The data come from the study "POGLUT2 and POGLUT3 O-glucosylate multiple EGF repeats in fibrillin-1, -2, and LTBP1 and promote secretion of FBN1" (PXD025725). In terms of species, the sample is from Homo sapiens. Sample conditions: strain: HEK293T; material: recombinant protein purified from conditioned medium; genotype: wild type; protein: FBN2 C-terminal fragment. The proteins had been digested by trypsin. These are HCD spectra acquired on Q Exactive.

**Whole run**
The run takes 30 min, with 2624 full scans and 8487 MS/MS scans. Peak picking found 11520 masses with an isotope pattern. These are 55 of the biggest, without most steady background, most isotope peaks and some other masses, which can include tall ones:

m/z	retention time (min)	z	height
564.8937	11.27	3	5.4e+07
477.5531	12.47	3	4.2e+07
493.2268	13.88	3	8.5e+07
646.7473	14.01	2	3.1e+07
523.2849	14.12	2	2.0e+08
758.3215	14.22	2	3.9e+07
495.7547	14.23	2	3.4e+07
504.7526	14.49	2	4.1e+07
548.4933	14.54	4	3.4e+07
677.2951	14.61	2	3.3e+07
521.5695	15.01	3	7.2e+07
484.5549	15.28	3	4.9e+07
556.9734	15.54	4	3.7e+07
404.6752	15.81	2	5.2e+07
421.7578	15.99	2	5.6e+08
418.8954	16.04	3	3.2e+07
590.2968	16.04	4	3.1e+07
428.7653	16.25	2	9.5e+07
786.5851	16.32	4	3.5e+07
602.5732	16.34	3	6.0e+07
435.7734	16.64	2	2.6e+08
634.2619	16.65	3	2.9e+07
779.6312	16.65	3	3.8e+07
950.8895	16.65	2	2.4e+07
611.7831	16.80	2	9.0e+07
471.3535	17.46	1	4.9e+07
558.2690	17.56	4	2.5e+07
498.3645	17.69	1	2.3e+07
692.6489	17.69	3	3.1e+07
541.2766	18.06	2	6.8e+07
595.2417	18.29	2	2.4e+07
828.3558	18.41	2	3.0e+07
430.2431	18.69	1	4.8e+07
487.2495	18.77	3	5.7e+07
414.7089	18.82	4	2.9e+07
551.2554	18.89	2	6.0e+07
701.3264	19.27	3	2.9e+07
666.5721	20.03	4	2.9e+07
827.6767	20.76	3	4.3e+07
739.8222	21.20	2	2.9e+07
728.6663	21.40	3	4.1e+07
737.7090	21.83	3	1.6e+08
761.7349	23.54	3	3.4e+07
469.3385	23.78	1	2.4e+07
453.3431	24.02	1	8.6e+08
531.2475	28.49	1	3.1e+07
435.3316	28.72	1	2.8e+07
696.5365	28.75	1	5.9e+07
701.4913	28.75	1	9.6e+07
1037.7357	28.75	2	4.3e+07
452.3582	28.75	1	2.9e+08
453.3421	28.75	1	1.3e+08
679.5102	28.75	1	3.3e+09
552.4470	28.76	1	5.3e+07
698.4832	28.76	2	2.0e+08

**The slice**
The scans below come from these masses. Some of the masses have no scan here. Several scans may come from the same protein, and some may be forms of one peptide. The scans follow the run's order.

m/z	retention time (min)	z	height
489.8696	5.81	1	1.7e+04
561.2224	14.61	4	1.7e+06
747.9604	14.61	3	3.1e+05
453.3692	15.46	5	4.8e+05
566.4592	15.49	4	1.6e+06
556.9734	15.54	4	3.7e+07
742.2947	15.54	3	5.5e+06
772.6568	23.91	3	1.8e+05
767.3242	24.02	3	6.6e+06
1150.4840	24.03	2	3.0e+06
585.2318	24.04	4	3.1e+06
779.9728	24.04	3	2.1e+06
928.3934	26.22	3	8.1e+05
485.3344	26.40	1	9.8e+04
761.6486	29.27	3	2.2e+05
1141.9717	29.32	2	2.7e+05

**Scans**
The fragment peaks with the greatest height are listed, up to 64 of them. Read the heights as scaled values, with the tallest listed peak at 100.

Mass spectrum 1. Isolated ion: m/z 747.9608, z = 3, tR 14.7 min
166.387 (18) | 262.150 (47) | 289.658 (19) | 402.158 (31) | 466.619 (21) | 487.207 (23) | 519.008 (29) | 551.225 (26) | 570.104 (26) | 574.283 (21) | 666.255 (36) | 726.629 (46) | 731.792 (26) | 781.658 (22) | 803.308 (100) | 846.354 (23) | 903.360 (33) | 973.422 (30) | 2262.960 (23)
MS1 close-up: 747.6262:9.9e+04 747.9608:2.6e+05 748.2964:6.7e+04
Candidates: {"M(ox)C(cam)KDLDEC(cam)AEGLHDC(cam)ESR isolated at M+1": 0.90}
Ions assigned: 262.150 = y2 | 551.225 = y4 | 666.255 = y5 | 803.308 = y6 | 402.158 = y6++ | 973.422 = y8 | 487.207 = y8++ | 731.792 = y12++ | 903.360 = y15++

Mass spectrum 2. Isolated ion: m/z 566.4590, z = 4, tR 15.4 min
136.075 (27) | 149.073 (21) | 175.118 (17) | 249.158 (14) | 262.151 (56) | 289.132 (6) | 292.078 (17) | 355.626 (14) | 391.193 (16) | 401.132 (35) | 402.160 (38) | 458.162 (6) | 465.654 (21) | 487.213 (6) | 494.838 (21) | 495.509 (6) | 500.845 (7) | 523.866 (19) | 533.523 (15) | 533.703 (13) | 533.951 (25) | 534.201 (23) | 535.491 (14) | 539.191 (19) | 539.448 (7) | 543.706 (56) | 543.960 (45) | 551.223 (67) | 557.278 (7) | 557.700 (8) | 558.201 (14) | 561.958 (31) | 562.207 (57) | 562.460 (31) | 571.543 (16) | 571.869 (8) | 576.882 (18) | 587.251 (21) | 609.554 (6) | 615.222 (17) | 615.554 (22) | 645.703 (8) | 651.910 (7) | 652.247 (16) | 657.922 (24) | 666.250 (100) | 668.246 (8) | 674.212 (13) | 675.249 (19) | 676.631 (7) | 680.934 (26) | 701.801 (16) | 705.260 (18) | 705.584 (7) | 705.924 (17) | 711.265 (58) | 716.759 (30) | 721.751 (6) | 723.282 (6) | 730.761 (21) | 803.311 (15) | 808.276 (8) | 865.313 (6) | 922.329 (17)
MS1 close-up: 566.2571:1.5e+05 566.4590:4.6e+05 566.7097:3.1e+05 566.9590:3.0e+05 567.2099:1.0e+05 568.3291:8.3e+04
Candidates: {"MC(cam)KDLDEC(cam)AEGLHDC(cam)ESR with a calcium ion in place of two protons (+37.947 Da) (unlocalised)": 0.90}
Ions assigned: 175.118 = y1 | 262.151 = y2 | 391.193 = y3 | 551.223 = y4 | 666.250 = y5 | 803.311 = y6 | 402.160 = y6++ | 487.213 = y8++ | 587.251 = y10++ | 808.276 = y13++ | 539.191 = y13+++ | 576.882 = y14+++ | 922.329 = y15++ | 615.222 = y15+++ | 657.922 = y16+++ | 711.265 = y17+++ | 533.703 = y17++++ | 292.078 = b2 | 401.132 = b6++ | 465.654 = b7++ | 645.703 = b10++ | 674.212 = b11++ | 730.761 = b12++ | 571.543 = b14+++ | 534.201 = y4-NH3 | 723.282 = y12-NH3++ | 721.751 = b12-H2O++ | 561.958 = parent-H2O++++ | 562.207 = parent-NH3++++ | 289.132 = internal C(cam)K | 533.951 = y17++++ M+1 | 562.460 = parent-NH3++++ M+1 | 615.554 = y15+++ M+1

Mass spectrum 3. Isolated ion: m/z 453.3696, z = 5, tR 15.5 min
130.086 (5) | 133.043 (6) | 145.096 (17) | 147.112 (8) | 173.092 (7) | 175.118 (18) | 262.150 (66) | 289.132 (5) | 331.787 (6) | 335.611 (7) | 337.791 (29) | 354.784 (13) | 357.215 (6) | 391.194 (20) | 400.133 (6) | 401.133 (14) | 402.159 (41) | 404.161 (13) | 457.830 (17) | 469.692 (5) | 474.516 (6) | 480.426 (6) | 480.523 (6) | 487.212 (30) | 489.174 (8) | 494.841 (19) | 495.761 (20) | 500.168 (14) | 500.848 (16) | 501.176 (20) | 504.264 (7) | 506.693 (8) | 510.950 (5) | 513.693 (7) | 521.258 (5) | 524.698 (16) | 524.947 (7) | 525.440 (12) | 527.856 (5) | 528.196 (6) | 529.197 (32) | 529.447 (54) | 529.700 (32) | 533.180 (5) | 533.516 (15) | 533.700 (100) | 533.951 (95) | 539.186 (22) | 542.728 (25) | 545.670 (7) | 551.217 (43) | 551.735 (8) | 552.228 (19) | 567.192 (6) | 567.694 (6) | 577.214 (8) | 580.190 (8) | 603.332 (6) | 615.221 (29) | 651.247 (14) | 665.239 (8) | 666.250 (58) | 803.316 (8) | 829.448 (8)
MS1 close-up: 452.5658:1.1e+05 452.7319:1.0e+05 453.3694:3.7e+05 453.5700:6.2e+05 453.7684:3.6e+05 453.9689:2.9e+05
The same neutral mass as scan 2, in a different charge state and at about the same time. A modification may sit on another residue here, which would move the fragments between the two sites. The peaks in common include scan 2's y2, y3, y4, y5, y6, y6++, y8++ and y15+++.
Candidates: {"MC(cam)KDLDEC(cam)AEGLHDC(cam)ESR, carrying a calcium ion in place of two protons (+37.947 Da) at an undetermined site": 0.90}
Ions assigned: 175.118 = y1 | 262.150 = y2 | 391.194 = y3 | 551.217 = y4 | 666.250 = y5 | 803.316 = y6 | 402.159 = y6++ | 487.212 = y8++ | 551.735 = y9++ | 615.221 = y15+++ | 401.133 = b6++ | 545.670 = b8++ | 542.728 = y9-H2O++ | 133.043 = Imm-C(cam)

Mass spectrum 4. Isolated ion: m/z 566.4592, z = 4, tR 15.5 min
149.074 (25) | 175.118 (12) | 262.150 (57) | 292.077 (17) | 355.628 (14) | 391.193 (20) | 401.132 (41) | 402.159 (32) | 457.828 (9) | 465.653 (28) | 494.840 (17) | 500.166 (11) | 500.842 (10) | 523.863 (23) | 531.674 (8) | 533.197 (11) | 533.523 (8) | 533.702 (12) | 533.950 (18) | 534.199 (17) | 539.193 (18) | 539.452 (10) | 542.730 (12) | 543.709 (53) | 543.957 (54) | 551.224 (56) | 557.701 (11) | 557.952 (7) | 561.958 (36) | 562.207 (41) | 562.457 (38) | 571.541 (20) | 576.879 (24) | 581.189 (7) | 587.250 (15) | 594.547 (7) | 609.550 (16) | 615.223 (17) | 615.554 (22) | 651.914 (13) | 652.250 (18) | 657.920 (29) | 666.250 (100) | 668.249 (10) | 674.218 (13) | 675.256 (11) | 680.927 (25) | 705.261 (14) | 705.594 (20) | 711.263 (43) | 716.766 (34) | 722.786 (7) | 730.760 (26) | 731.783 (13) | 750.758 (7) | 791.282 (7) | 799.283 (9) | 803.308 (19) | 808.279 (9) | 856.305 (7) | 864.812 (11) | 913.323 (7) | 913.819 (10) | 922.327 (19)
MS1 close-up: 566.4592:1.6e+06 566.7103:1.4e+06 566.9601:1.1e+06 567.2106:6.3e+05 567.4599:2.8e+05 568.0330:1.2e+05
Candidates: none found

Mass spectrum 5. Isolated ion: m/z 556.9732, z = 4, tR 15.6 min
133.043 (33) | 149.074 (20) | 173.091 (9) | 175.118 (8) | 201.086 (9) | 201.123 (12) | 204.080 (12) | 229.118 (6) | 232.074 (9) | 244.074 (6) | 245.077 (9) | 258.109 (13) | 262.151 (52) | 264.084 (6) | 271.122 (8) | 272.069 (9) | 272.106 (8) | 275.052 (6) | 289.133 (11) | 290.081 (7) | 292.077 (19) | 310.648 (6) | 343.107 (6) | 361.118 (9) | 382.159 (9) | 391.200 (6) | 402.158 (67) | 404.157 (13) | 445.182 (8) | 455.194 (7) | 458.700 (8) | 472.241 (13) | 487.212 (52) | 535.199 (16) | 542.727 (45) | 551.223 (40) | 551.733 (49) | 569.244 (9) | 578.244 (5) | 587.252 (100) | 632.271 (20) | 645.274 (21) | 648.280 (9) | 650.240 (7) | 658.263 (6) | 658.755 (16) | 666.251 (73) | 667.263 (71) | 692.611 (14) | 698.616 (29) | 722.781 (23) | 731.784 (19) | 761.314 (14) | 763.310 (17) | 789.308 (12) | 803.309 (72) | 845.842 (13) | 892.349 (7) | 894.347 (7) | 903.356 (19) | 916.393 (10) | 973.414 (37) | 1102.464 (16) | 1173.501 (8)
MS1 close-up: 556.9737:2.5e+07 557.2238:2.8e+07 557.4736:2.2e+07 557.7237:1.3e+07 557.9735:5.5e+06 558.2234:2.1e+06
Compared with scan 2, the neutral mass is about 37.94 Da lighter. The peaks in common include that scan's y1, y2, y4, y5, y6, y6++, y8++ and y10++. Moved by the same mass, divided by the ion's charge: scan 2's b6++ to 382.159, y13++ to 789.308, y15++ to 903.356, y16+++ to 645.274, y17+++ to 698.616.
Candidates: {"MC(cam)KDLDEC(cam)AEGLHDC(cam)ESR": 0.99}
Ions assigned: 175.118 = y1 | 262.151 = y2 | 551.223 = y4 | 666.251 = y5 | 803.309 = y6 | 402.158 = y6++ | 916.393 = y7 | 458.700 = y7++ | 973.414 = y8 | 487.212 = y8++ | 1102.464 = y9 | 551.733 = y9++ | 1173.501 = y10 | 587.252 = y10++ | 667.263 = y11++ | 445.182 = y11+++ | 731.784 = y12++ | 789.308 = y13++ | 845.842 = y14++ | 903.356 = y15++ | 645.274 = y16+++ | 698.616 = y17+++ | 292.077 = b2 | 535.199 = b4 | 648.280 = b5 | 763.310 = b6 | 382.159 = b6++ | 892.349 = b7 | 542.727 = y9-H2O++ | 578.244 = y10-H2O++ | 658.263 = y11-H2O++ | 658.755 = y11-NH3++ | 722.781 = y12-H2O++ | 894.347 = y15-H2O++ | 264.084 = a2 | 173.091 = internal AE-CO | 201.086 = internal AE | 201.123 = internal DL-CO | 204.080 = internal C(cam)A-CO | 229.118 = internal DL | 232.074 = internal C(cam)A | 245.077 = internal DE | 258.109 = internal AEG | 272.069 = internal EC(cam)-H2O | 289.133 = internal C(cam)K | 290.081 = internal EC(cam) | 343.107 = internal EC(cam)A-H2O | 361.118 = internal EC(cam)A | 404.157 = internal C(cam)KD | 472.241 = internal KDLD | 133.043 = Imm-C(cam)

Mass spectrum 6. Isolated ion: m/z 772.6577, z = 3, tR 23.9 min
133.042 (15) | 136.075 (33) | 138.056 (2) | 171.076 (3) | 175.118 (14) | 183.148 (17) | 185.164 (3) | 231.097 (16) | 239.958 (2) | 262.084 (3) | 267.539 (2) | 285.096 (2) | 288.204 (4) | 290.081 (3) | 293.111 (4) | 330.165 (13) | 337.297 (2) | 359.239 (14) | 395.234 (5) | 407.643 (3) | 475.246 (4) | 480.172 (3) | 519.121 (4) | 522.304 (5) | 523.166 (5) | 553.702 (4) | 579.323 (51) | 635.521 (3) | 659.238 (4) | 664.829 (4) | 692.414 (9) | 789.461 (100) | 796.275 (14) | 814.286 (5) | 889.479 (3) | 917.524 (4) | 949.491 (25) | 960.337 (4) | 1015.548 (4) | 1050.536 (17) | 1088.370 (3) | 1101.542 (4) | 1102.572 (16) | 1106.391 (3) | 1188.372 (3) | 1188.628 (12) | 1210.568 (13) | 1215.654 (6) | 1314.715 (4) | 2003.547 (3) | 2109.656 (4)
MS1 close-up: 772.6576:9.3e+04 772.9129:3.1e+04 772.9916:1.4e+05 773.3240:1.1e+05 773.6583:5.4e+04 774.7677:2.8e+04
Candidates: {"C(cam)M(ox)NTFGSYEC(cam)TC(cam)PIGYALR": 0.99}
Ions assigned: 175.118 = y1 | 288.204 = y2 | 359.239 = y3 | 522.304 = y4 | 579.323 = y5 | 692.414 = y6 | 789.461 = y7 | 395.234 = y7++ | 949.491 = y8 | 475.246 = y8++ | 1050.536 = y9 | 1210.568 = y10 | 523.166 = b4 | 814.286 = b7 | 1106.391 = b9 | 796.275 = b7-H2O | 1088.370 = b9-H2O | 133.042 = a1 | 262.084 = internal M(ox)N | 290.081 = internal EC(cam) | 293.111 = internal YE | 136.075 = Imm-Y

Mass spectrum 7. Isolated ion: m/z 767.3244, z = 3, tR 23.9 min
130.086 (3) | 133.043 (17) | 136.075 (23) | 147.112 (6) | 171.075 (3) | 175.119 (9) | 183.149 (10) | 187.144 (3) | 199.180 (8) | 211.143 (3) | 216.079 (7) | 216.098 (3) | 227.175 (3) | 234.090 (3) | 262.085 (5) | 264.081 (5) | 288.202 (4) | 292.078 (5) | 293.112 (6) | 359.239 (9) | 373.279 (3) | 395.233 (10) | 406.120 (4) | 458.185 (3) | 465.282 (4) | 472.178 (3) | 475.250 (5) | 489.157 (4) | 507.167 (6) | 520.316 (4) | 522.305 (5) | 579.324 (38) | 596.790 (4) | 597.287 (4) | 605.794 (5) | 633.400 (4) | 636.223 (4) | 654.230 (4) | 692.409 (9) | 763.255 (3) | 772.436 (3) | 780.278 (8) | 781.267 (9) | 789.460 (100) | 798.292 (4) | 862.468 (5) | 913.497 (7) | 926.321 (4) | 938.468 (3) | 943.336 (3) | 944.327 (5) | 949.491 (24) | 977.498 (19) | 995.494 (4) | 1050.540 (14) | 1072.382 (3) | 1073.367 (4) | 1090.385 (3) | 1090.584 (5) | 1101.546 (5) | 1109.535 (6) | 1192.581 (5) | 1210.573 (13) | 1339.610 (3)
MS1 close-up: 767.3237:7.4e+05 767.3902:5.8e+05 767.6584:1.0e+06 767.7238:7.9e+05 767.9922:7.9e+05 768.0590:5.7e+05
Relative to scan 6, this peptide measures about 16.00 Da lighter. Shared peaks include that scan's y5, y6, y7, y7++, y8, y8++, y9 and y10. Shifted by that mass: that scan's b4 to 507.167, b7 to 798.292, b9 to 1090.385.
Candidates: {"C(cam)MNTFGSYEC(cam)TC(cam)PIGYALR": 0.99}
Ions assigned: 175.119 = y1 | 288.202 = y2 | 359.239 = y3 | 522.305 = y4 | 579.324 = y5 | 692.409 = y6 | 789.460 = y7 | 395.233 = y7++ | 949.491 = y8 | 475.250 = y8++ | 1050.540 = y9 | 1210.573 = y10 | 605.794 = y10++ | 1339.610 = y11 | 292.078 = b2 | 406.120 = b3 | 507.167 = b4 | 654.230 = b5 | 798.292 = b7 | 1090.385 = b9 | 772.436 = y7-NH3 | 489.157 = b4-H2O | 636.223 = b5-H2O | 780.278 = b7-H2O | 781.267 = b7-NH3 | 943.336 = b8-H2O | 944.327 = b8-NH3 | 1072.382 = b9-H2O | 1073.367 = b9-NH3 | 133.043 = a1 | 264.081 = a2 | 183.149 = internal PI-CO | 211.143 = internal PI | 216.098 = internal NT | 234.090 = internal C(cam)T-CO | 262.085 = internal C(cam)T | 293.112 = internal YE | 136.075 = Imm-Y
Looks chimeric with: IITHPNFNGNTLDNDIM(ox)LIK, charge 3, m/z 767.06; its peaks: 147.112 = y1 | 227.175 = b2 | 373.279 = y3 | 465.282 = b4 | 520.316 = y4 | 633.400 = y5 | 862.468 = y7 | 977.498 = y8 | 1090.584 = y9

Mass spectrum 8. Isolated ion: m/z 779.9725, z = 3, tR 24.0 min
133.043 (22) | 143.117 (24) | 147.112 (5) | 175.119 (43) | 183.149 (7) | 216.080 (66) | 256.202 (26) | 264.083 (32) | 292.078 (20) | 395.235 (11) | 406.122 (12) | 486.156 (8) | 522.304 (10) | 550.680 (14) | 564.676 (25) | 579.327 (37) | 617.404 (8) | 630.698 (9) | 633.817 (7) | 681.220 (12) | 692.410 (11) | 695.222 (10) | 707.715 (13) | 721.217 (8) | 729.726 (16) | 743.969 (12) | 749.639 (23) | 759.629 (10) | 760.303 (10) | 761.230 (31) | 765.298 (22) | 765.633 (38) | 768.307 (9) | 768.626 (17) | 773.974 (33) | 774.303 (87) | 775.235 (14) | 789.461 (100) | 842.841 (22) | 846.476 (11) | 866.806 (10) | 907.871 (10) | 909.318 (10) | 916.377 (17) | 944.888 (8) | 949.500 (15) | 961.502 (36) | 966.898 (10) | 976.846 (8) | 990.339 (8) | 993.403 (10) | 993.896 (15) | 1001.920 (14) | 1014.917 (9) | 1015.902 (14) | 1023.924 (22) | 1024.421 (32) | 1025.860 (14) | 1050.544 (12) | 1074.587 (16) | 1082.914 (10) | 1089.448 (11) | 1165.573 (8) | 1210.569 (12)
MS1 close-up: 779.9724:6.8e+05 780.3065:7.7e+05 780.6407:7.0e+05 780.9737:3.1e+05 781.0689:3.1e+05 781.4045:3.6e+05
Compared with scan 7, this peptide measures about 37.94 Da heavier. Recurring here: scan 7's y4, y5, y6, y7, y7++, y8, y9 and y10.
Candidates: {"C(cam)MNTFGSYEC(cam)TC(cam)PIGYALR and a calcium ion in place of two protons (+37.947 Da), position not fixed by the fragments": 0.90}
Ions assigned: 175.119 = y1 | 522.304 = y4 | 579.327 = y5 | 692.410 = y6 | 789.461 = y7 | 395.235 = y7++ | 949.500 = y8 | 1050.544 = y9 | 1210.569 = y10 | 842.841 = y14++ | 916.377 = y15++ | 966.898 = y16++ | 1023.924 = y17++ | 1089.448 = y18++ | 292.078 = b2 | 406.122 = b3 | 907.871 = y15-NH3++ | 1014.917 = y17-H2O++ | 133.043 = a1 | 264.083 = a2 | 773.974 = parent-H2O+++ | 774.303 = parent-NH3+++ | 1024.421 = y17++ M+1

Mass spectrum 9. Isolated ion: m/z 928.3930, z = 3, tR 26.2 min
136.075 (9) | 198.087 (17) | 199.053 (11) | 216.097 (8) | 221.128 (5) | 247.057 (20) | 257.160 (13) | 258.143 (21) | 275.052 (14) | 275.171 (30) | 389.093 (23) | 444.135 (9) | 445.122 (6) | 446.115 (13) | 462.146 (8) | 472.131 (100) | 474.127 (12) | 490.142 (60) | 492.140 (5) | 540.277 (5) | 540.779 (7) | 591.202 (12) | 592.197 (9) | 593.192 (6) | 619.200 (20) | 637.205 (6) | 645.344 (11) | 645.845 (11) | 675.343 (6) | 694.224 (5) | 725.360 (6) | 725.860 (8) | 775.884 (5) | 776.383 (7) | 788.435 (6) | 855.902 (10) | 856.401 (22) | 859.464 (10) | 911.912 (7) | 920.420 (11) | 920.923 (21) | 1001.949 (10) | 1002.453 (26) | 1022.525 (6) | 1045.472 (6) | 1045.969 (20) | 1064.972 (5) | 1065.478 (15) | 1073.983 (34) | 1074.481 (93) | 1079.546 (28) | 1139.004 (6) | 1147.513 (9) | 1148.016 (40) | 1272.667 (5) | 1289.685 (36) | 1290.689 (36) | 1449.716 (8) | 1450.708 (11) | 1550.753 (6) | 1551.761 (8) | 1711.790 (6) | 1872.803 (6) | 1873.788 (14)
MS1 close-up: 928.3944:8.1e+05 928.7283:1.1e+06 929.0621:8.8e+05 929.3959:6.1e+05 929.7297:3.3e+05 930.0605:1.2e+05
Candidates: {"C(pyrocam)MNTFGSYEC(cam)TC(cam)PIGYALREDQK": 0.75}
Ions assigned: 275.171 = y2 | 675.343 = y5 | 859.464 = y7 | 1022.525 = y8 | 1079.546 = y9 | 540.277 = y9++ | 1289.685 = y11 | 645.344 = y11++ | 1449.716 = y12 | 725.360 = y12++ | 1550.753 = y13 | 775.884 = y13++ | 855.902 = y14++ | 920.420 = y15++ | 1001.949 = y16++ | 1045.472 = y17++ | 1073.983 = y18++ | 1147.513 = y19++ | 275.052 = b2 | 389.093 = b3 | 490.142 = b4 | 637.205 = b5 | 694.224 = b6 | 257.160 = y2-H2O | 258.143 = y2-NH3 | 1272.667 = y11-NH3 | 911.912 = y15-NH3++ | 1064.972 = y18-H2O++ | 1139.004 = y19-NH3++ | 472.131 = b4-H2O | 619.200 = b5-H2O | 247.057 = a2 | 462.146 = a4 | 198.087 = internal NT-H2O | 216.097 = internal NT | 136.075 = Imm-Y | 540.779 = y9++ M+1 | 645.845 = y11++ M+1 | 725.860 = y12++ M+1 | 776.383 = y13++ M+1 | 920.923 = y15++ M+1 | 1290.689 = y11 M+1 | 1450.708 = y12 M+1 | 1551.761 = y13 M+1

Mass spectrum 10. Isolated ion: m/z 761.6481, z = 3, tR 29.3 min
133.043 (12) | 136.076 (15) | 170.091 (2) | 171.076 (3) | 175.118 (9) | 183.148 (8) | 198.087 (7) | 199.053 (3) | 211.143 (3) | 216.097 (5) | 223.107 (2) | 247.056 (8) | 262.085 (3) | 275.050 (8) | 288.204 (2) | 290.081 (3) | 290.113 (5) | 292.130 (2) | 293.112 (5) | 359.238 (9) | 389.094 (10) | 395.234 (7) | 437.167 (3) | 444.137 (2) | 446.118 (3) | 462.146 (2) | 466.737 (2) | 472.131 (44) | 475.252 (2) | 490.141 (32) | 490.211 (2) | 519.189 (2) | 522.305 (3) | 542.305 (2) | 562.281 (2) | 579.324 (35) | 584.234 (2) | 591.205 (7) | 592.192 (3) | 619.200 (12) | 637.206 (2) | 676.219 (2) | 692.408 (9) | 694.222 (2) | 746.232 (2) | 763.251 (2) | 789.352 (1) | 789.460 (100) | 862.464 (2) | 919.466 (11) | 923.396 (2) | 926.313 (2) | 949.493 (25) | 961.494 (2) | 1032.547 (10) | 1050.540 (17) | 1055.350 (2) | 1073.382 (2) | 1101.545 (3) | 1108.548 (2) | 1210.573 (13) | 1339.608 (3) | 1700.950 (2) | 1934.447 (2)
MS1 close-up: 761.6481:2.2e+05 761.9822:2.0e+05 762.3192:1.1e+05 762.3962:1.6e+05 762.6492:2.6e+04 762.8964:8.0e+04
Against scan 7, this peptide measures about 17.03 Da lighter. The peaks in common include scan 7's y6, y7, y7++, y8, y8++, y9, y10 and y11. Shifted by that mass: that scan's b2 to 275.050, b3 to 389.094, b4 to 490.141, b5 to 637.206.
Candidates: {"C(pyrocam)MNTFGSYEC(cam)TC(cam)PIGYALR": 0.75}
Ions assigned: 175.118 = y1 | 288.204 = y2 | 359.238 = y3 | 522.305 = y4 | 579.324 = y5 | 692.408 = y6 | 789.460 = y7 | 395.234 = y7++ | 949.493 = y8 | 475.252 = y8++ | 1050.540 = y9 | 1210.573 = y10 | 1339.608 = y11 | 275.050 = b2 | 389.094 = b3 | 490.141 = b4 | 637.206 = b5 | 694.222 = b6 | 1073.382 = b9 | 466.737 = y8-NH3++ | 1032.547 = y9-H2O | 472.131 = b4-H2O | 619.200 = b5-H2O | 676.219 = b6-H2O | 763.251 = b7-H2O | 926.313 = b8-H2O | 1055.350 = b9-H2O | 247.056 = a2 | 462.146 = a4 | 183.148 = internal PI-CO | 198.087 = internal NT-H2O | 211.143 = internal PI | 216.097 = internal NT | 262.085 = internal C(cam)T | 290.081 = internal EC(cam) | 292.130 = internal FGS | 293.112 = internal YE | 437.167 = internal GSYE | 133.043 = Imm-C(cam) | 136.076 = Imm-Y

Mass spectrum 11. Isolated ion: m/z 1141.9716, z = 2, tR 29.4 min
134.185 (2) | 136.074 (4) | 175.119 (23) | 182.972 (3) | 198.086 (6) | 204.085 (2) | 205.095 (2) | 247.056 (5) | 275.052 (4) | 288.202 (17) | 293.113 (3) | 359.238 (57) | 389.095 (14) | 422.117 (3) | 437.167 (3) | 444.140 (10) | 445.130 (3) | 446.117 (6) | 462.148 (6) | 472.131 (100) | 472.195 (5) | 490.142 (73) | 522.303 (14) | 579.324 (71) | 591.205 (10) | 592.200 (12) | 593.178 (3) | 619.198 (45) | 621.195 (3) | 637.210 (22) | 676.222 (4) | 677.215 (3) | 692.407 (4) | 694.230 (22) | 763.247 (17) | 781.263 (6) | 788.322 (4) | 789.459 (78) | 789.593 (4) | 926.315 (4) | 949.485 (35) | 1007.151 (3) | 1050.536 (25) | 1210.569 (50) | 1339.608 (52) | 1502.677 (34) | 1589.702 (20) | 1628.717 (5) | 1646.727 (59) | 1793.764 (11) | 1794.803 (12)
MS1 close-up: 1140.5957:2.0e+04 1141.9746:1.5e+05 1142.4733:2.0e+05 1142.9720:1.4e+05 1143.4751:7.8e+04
Against scan 7, the neutral mass is about 17.02 Da lighter. Shared peaks include scan 7's y4, y5, y6, y7, y8, y9, y10 and y11. Shifted by that mass: that scan's b2 to 275.052, b3 to 389.095, b4 to 490.142, b5 to 637.210, b7 to 781.263.
Candidates: {"C(pyrocam)MNTFGSYEC(cam)TC(cam)PIGYALR": 0.75}
Ions assigned: 175.119 = y1 | 288.202 = y2 | 359.238 = y3 | 522.303 = y4 | 579.324 = y5 | 692.407 = y6 | 789.459 = y7 | 949.485 = y8 | 1050.536 = y9 | 1210.569 = y10 | 1339.608 = y11 | 1502.677 = y12 | 1589.702 = y13 | 1646.727 = y14 | 275.052 = b2 | 389.095 = b3 | 490.142 = b4 | 637.210 = b5 | 694.230 = b6 | 781.263 = b7 | 1628.717 = y14-H2O | 472.131 = b4-H2O | 619.198 = b5-H2O | 676.222 = b6-H2O | 763.247 = b7-H2O | 926.315 = b8-H2O | 247.056 = a2 | 462.148 = a4 | 205.095 = internal FG | 293.113 = internal YE | 422.117 = internal C(cam)TC(cam) | 437.167 = internal GSYE | 136.074 = Imm-Y

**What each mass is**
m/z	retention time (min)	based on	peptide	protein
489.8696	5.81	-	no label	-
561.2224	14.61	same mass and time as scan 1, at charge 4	M(ox)C(cam)KDLDEC(cam)AEGLHDC(cam)ESR isolated at M+1	FBN2
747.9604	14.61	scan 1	M(ox)C(cam)KDLDEC(cam)AEGLHDC(cam)ESR isolated at M+1	FBN2
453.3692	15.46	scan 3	MC(cam)KDLDEC(cam)AEGLHDC(cam)ESR with a calcium ion in place of two protons (+37.947 Da); the site is not settled	FBN2
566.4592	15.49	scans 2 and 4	MC(cam)KDLDEC(cam)AEGLHDC(cam)ESR, carrying a calcium ion in place of two protons (+37.947 Da) at an undetermined site	FBN2
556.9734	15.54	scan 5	MC(cam)KDLDEC(cam)AEGLHDC(cam)ESR	FBN2
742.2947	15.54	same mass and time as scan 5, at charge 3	MC(cam)KDLDEC(cam)AEGLHDC(cam)ESR	FBN2
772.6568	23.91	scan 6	C(cam)M(ox)NTFGSYEC(cam)TC(cam)PIGYALR	FBN2
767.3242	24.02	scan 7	C(cam)MNTFGSYEC(cam)TC(cam)PIGYALR	FBN2
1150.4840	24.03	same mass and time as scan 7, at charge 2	C(cam)MNTFGSYEC(cam)TC(cam)PIGYALR	FBN2
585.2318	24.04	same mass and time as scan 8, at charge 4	C(cam)MNTFGSYEC(cam)TC(cam)PIGYALR + a calcium ion in place of two protons (+37.947 Da) (site open)	FBN2
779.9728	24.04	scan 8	C(cam)MNTFGSYEC(cam)TC(cam)PIGYALR, carrying a calcium ion in place of two protons (+37.947 Da) at an undetermined site	FBN2
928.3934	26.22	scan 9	C(pyrocam)MNTFGSYEC(cam)TC(cam)PIGYALREDQK (uncertain)	FBN2, if the peptide is right
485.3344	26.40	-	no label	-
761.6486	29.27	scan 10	C(pyrocam)MNTFGSYEC(cam)TC(cam)PIGYALR (uncertain)	FBN2, if the peptide is right
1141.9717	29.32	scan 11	C(pyrocam)MNTFGSYEC(cam)TC(cam)PIGYALR (uncertain)	FBN2, if the peptide is right

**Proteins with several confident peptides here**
- Scans 1, 2, 3, 5, 6, 7 and 8: 2 peptides of Fibrillin-2 (FBN2, P35556). These scans cover residues 2268-2286 and 2291-2308 of its 2912 residues. Scans 9, 10 and 11 may belong here too.